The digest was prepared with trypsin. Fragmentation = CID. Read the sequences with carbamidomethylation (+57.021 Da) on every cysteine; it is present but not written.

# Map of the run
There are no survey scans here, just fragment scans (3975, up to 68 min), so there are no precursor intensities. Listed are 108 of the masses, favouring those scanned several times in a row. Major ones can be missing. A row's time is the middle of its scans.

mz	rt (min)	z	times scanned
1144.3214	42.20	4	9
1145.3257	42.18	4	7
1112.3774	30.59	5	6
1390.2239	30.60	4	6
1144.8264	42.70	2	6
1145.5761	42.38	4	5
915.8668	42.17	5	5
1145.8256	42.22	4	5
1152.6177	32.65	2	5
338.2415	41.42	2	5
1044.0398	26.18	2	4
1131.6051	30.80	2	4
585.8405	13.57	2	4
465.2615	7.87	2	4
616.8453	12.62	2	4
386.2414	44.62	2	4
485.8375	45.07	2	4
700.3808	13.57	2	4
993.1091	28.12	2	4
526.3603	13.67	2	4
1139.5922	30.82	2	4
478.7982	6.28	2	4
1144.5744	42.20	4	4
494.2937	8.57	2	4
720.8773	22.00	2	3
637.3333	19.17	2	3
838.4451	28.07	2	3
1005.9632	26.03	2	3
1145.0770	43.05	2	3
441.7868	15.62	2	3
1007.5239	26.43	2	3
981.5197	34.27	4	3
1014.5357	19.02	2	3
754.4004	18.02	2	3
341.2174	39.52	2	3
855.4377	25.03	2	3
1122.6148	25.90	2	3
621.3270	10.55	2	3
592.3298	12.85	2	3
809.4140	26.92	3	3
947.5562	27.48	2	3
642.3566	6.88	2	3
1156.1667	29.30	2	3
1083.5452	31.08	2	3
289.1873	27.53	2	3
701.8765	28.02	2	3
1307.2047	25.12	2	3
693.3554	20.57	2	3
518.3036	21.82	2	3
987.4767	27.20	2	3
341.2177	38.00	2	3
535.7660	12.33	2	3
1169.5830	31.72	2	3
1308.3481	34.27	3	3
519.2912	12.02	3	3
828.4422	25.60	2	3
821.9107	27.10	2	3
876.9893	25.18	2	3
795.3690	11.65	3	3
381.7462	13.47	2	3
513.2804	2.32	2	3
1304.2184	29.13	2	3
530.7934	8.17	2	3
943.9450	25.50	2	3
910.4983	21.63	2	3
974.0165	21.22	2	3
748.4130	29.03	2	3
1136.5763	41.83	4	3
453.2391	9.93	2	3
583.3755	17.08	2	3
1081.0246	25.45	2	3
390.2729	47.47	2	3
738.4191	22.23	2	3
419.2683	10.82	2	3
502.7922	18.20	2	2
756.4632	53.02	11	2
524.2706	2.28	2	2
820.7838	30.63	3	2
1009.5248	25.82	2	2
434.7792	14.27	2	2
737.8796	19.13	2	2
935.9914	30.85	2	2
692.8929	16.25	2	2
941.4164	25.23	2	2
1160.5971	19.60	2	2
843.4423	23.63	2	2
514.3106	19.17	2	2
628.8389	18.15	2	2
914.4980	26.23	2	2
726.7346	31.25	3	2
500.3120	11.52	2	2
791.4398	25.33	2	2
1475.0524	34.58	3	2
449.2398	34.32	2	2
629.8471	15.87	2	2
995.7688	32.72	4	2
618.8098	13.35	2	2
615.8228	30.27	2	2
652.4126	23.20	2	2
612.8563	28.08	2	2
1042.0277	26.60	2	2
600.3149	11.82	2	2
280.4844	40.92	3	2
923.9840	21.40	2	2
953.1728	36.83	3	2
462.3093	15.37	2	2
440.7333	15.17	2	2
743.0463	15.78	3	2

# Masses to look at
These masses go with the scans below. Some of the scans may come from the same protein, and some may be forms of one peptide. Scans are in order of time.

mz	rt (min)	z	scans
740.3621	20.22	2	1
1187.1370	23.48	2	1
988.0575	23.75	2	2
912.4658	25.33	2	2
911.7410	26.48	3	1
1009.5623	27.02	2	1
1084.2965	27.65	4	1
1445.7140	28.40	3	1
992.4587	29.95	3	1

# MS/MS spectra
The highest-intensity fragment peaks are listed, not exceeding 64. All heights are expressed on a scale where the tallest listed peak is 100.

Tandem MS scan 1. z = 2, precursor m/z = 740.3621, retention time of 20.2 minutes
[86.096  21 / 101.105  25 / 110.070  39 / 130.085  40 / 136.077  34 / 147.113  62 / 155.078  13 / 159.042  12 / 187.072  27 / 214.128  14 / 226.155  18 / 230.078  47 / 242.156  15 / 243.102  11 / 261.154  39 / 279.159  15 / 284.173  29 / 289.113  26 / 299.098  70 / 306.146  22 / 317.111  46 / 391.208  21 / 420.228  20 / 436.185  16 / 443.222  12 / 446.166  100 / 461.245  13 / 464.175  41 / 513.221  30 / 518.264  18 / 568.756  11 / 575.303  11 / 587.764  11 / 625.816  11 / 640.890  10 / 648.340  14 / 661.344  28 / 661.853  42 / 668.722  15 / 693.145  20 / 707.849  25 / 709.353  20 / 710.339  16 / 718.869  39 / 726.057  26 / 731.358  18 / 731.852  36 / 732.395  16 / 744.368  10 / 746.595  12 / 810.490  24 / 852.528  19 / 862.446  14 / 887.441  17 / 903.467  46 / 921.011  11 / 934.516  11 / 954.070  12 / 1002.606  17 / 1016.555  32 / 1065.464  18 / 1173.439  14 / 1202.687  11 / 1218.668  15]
Explained peaks:
  147.113 y(1)+ +K
  284.173 y(2)+ +H
  903.467 y(7)+
  1016.555 y(8)+ +I
  661.344 y(11)++ +ASF
  159.042 b(1)+ +(+43.01)-D
  230.078 b(2)+ +A
  317.111 b(3)+ +S
  464.175 b(4)+ +F
  130.085 y(1)-NH3+
  299.098 b(3)-H2O+
  446.166 b(4)-H2O+
  1065.464 b(9)-H2O+
  289.113 a(3)+
  436.185 a(4)+
  731.358 precursor-H2O++
  731.852 precursor-NH3++
  306.146 int. ASF
  86.096 immonium L/I
  110.070 immonium H
  136.077 immonium Y
Best hit: (+43.01)-DASFIQNTYLHK [85%] / another sequence or form [15%]

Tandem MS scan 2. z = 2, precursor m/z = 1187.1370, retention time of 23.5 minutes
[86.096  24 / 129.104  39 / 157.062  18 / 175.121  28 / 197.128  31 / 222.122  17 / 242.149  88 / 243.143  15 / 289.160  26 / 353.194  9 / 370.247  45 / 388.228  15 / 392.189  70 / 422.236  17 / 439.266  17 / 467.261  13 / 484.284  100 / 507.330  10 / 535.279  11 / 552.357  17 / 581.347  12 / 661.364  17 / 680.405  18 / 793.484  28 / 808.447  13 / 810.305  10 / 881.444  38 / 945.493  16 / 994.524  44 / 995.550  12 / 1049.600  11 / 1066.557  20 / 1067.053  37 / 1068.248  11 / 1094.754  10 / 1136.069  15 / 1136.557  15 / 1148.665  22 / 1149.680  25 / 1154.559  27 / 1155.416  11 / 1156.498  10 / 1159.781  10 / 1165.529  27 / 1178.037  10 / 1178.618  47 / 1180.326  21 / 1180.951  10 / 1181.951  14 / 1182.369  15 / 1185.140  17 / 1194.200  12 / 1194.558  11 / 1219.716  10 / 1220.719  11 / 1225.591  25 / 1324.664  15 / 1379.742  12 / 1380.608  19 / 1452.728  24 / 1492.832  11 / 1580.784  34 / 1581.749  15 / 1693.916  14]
Explained peaks:
  175.121 y(1)+ +R
  289.160 y(2)+ +N
  388.228 y(3)+ +V
  661.364 y(6)+ +SSV
  881.444 y(8)+ +GY
  994.524 y(9)+ +L
  1154.559 y(10)+ +C
  1225.591 y(11)+ +A
  1324.664 y(12)+ +V
  1452.728 y(13)+ +Q
  1580.784 y(14)+ +Q
  945.493 y(17)++ +PVL
  1066.557 y(19)++ +KN
  242.149 b(2)+ +IQ
  370.247 b(3)+ +K
  484.284 b(4)+ +N
  581.347 b(5)+ +P
  680.405 b(6)+ +V
  793.484 b(7)+ +L
  1049.600 b(9)+ +QQ
  1148.665 b(10)+ +V
  1219.716 b(11)+ +A
  1379.742 b(12)+ +C
  1492.832 b(13)+ +L
  1136.557 y(10)-H2O+
  467.261 b(4)-NH3+
  1178.618 precursor-NH3++
  197.128 int. PV
  243.143 int. KN
  439.266 int. KNPV
  86.096 immonium L/I
  1067.053 y(19)++ M+1
  1220.719 b(11)+ M+1
Best hit: IQKNPVLQQVACLGYSSVVNR [99%]

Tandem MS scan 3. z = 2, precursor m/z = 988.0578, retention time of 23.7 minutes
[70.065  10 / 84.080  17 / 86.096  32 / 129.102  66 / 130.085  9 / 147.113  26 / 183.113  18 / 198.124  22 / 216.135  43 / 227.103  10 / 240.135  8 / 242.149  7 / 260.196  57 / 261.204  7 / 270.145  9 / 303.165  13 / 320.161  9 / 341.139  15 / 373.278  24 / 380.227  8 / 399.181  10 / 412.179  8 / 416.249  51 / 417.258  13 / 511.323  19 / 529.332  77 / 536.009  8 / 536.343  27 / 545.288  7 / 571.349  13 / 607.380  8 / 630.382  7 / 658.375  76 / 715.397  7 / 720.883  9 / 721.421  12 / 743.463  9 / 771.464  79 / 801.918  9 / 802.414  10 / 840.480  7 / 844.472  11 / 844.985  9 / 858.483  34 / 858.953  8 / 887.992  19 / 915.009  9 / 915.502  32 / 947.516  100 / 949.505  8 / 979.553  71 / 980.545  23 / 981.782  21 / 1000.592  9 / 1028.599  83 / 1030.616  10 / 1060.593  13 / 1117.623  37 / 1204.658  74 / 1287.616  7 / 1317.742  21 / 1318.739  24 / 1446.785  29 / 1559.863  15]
Explained peaks:
  147.113 y(1)+ +K
  260.196 y(2)+ +L
  373.278 y(3)+ +L
  536.343 y(4)+ +Y
  607.380 y(5)+ +A
  721.421 y(6)+ +N
  947.516 y(8)+ +PE
  1060.593 y(9)+ +L
  1117.623 y(10)+ +G
  1204.658 y(11)+ +S
  1317.742 y(12)+ +I
  1446.785 y(13)+ +E
  1559.863 y(14)+ +L
  844.472 y(15)++ +K
  887.992 y(16)++ +S
  416.249 b(4)+
  529.332 b(5)+ +L
  658.375 b(6)+ +E
  771.464 b(7)+ +I
  858.483 b(8)+ +S
  915.502 b(9)+ +G
  1028.599 b(10)+ +L
  801.918 b(15)++
  915.009 b(17)++ +LL
  129.102 y(1)-H2O+
  130.085 y(1)-NH3+
  183.113 b(2)-H2O+
  270.145 b(3)-H2O+
  511.323 b(5)-H2O+
  840.480 b(8)-H2O+
  630.382 a(6)+
  743.463 a(7)+
  979.553 precursor-NH3++
  198.124 int. SK-H2O
  216.135 int. SK
  227.103 int. PE
  303.165 int. SSK
  412.179 int. PENA
  70.065 immonium P
  84.080 immonium K-NH3
  86.096 immonium L/I
  802.414 b(15)++ M+1
  1318.739 y(12)+ M+1
Best hit: LSSKLEISGLPENAYLLK [99%]

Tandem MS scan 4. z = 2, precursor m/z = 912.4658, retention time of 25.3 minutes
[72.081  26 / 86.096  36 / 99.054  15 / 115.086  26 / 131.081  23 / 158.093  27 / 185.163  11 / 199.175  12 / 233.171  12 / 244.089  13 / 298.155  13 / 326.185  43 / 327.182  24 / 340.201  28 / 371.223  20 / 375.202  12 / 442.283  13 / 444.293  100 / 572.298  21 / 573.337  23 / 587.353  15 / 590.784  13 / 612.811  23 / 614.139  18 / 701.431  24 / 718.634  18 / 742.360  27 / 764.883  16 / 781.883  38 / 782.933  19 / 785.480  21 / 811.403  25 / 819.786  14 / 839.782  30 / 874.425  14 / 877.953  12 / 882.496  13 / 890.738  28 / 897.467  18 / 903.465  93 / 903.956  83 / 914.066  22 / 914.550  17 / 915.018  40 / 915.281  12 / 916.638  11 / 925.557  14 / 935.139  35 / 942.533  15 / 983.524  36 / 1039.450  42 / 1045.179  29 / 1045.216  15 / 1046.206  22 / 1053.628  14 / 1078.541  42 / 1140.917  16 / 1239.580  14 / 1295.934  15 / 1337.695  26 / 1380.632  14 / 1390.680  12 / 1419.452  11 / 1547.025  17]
Explained peaks: none made
Best hit: unassigned

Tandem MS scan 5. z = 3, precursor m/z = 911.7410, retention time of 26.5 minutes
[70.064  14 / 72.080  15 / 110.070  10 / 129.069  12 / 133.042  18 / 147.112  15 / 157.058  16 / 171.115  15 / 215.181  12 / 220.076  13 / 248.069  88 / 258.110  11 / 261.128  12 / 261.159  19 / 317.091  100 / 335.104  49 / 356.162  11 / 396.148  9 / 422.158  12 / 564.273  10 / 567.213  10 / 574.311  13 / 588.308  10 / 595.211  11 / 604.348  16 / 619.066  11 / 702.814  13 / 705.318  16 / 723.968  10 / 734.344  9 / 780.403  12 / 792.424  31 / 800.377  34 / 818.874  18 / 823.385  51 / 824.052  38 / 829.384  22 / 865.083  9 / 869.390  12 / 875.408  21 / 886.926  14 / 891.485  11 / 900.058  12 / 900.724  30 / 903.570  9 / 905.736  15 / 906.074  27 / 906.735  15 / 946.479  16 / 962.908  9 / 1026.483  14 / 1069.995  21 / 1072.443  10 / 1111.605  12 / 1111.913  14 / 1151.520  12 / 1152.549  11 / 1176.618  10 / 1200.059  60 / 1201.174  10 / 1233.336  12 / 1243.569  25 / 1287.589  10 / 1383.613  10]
Explained peaks:
  147.112 y(1)+ +K
  574.311 y(6)+
  792.424 y(8)+ +FA
  891.485 y(9)+ +V
  588.308 y(11)++ +FH
  946.479 y(17)++
  1026.483 y(18)++ +C
  1069.995 y(19)++ +S
  1151.520 y(20)++ +Y
  1200.059 y(21)++ +P
  800.377 y(21)+++
  1243.569 y(22)++ +S
  829.384 y(22)+++
  248.069 b(2)+ +CS
  335.104 b(3)+ +S
  595.211 b(5)+ +PY
  317.091 b(3)-H2O+
  133.042 a(1)+
  220.076 a(2)+
  905.736 precursor-H2O+++
  906.074 precursor-NH3+++
  70.064 immonium P
  72.080 immonium V
  110.070 immonium H
Best hit: CSSPYSCSECLQVFHVFAGEALGK [90%]

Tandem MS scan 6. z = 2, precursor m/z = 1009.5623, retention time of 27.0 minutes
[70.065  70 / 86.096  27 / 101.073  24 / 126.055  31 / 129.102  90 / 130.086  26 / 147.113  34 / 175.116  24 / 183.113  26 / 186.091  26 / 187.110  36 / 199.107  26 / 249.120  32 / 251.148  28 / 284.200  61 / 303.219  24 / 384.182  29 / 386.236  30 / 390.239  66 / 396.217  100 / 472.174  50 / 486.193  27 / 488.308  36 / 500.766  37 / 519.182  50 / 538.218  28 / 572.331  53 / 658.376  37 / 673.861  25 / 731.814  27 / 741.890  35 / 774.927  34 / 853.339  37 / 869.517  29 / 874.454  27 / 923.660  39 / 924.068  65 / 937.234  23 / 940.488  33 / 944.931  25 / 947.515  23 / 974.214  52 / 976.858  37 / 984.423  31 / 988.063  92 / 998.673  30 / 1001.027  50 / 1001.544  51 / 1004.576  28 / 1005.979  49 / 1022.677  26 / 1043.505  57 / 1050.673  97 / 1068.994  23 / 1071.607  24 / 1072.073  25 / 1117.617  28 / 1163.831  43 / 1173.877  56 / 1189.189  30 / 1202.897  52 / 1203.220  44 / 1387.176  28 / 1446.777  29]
Explained peaks: none made
Best hit: none found

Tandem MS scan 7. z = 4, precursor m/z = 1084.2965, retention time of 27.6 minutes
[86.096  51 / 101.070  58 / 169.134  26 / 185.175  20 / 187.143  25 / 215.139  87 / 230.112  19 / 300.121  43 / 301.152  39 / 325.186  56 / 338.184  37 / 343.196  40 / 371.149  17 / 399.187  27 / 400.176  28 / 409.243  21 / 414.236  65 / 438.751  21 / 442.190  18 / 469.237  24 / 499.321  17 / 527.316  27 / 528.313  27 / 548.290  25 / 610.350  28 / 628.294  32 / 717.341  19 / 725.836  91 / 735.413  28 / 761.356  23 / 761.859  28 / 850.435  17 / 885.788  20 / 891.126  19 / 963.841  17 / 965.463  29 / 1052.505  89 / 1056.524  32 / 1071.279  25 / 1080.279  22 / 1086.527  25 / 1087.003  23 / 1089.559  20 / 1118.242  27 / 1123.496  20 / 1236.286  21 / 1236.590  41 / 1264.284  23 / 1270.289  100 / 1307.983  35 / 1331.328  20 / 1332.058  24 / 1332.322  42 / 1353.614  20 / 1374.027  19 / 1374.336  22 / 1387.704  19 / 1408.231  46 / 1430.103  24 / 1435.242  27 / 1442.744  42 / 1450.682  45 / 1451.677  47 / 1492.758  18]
Explained peaks:
  338.184 y(2)+ +YR
  735.413 y(6)+
  850.435 y(7)+ +D
  965.463 y(8)+ +D
  1052.505 y(9)+ +S
  1353.614 y(12)+ +DSV
  1450.682 y(13)+ +P
  725.836 y(13)++
  761.356 y(14)++ +A
  1087.003 y(20)++
  1236.286 y(34)+++
  1331.328 y(37)+++ +ALT
  1374.027 y(38)+++ +Q
  215.139 b(2)+ +LT
  343.196 b(3)+ +Q
  414.236 b(4)+ +A
  527.316 b(5)+ +L
  1442.744 b(27)++
  548.290 y(4)-NH3+
  717.341 y(13)-NH3++
  325.186 b(3)-H2O+
  610.350 b(6)-H2O+
  187.143 a(2)+
  499.321 a(5)+
  230.112 int. TQ
  301.152 int. TQA
  399.187 int. PDSV
  86.096 immonium L/I
  101.070 immonium Q
  761.859 y(14)++ M+1
  1451.677 y(13)+ M+1
Best hit: LTQALTGQLSIPIKFEYSNGHVGNLMAPDSVSDDGLNIYR [90%]

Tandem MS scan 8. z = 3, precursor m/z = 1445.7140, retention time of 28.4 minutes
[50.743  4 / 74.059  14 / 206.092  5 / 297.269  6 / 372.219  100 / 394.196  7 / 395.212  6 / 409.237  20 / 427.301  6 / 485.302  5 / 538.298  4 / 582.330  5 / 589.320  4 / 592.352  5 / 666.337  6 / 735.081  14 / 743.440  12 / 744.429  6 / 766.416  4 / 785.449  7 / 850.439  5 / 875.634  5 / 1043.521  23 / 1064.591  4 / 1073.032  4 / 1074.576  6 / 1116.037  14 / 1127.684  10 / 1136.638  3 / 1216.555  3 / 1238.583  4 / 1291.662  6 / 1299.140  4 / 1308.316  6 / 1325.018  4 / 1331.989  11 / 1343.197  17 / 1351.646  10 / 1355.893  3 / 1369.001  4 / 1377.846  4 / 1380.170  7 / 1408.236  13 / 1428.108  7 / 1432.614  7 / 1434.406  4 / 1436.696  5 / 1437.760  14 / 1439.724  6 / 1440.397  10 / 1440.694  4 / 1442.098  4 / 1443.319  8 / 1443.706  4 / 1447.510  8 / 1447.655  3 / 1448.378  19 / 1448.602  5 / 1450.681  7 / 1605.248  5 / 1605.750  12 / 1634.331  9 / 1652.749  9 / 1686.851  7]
Explained peaks:
  850.439 y(7)+
  1238.583 y(11)+
  1450.681 y(13)+ +PD
  1652.749 y(15)+ +MA
  1216.555 y(23)++
  1605.248 y(29)++
  1439.724 precursor-H2O+++
  74.059 immonium T
  1605.750 y(29)++ M+1
Best hit: LTQALTGQLSIPIKFEYSN(+0.98)GHVGNLMAPDSVSDDGLNIYR [45%] / LTQALTGQLSIPIKFEYSNGHVGN(+0.98)LMAPDSVSDDGLNIYR [10%] / another sequence or form [45%]

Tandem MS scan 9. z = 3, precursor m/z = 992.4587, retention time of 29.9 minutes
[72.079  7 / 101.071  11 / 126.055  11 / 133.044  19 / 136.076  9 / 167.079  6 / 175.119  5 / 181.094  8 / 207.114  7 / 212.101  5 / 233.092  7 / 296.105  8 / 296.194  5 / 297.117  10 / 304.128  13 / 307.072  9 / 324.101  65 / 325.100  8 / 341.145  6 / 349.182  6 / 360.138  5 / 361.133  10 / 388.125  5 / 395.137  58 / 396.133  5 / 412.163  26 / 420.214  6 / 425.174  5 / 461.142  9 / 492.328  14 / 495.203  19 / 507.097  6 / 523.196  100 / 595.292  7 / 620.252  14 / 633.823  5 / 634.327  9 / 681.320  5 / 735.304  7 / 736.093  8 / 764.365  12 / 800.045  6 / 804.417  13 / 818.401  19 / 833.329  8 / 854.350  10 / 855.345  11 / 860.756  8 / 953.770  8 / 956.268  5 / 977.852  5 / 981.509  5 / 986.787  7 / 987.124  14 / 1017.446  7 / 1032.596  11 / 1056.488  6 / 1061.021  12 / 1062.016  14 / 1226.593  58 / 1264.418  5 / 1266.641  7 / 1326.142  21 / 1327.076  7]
Explained peaks:
  175.119 y(1)+ +R
  349.182 y(3)+ +SS
  420.214 y(4)+ +A
  804.417 y(8)+
  1266.641 y(12)+
  633.823 y(12)++
  1061.021 y(19)++
  1226.593 y(22)++ +PSF
  860.756 y(23)+++ +Q
  1326.142 y(24)++ +A
  324.101 b(2)+ +YC
  395.137 b(3)+ +A
  523.196 b(4)+ +Q
  620.252 b(5)+ +P
  854.350 b(7)+ +SF
  296.105 a(2)+
  495.203 a(4)+
  212.101 int. PN
  341.145 int. PNE
  101.071 immonium Q
  133.044 immonium C(cam)
  136.076 immonium Y
  634.327 y(12)++ M+1
Best hit: YCAQPSFCPNELLQPLHDLAAEASSR isolated at M+1 [90%]

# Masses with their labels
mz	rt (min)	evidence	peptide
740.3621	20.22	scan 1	(+43.01)-DASFIQNTYLHK
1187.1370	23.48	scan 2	IQKNPVLQQVACLGYSSVVNR
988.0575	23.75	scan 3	LSSKLEISGLPENAYLLK
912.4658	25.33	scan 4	not assigned
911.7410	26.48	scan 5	CSSPYSCSECLQVFHVFAGEALGK
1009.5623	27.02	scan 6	not assigned
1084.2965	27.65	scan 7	LTQALTGQLSIPIKFEYSNGHVGNLMAPDSVSDDGLNIYR
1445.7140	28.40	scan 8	LTQALTGQLSIPIKFEYSN(+0.98)GHVGNLMAPDSVSDDGLNIYR (only a guess)
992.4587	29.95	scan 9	YCAQPSFCPNELLQPLHDLAAEASSR isolated at M+1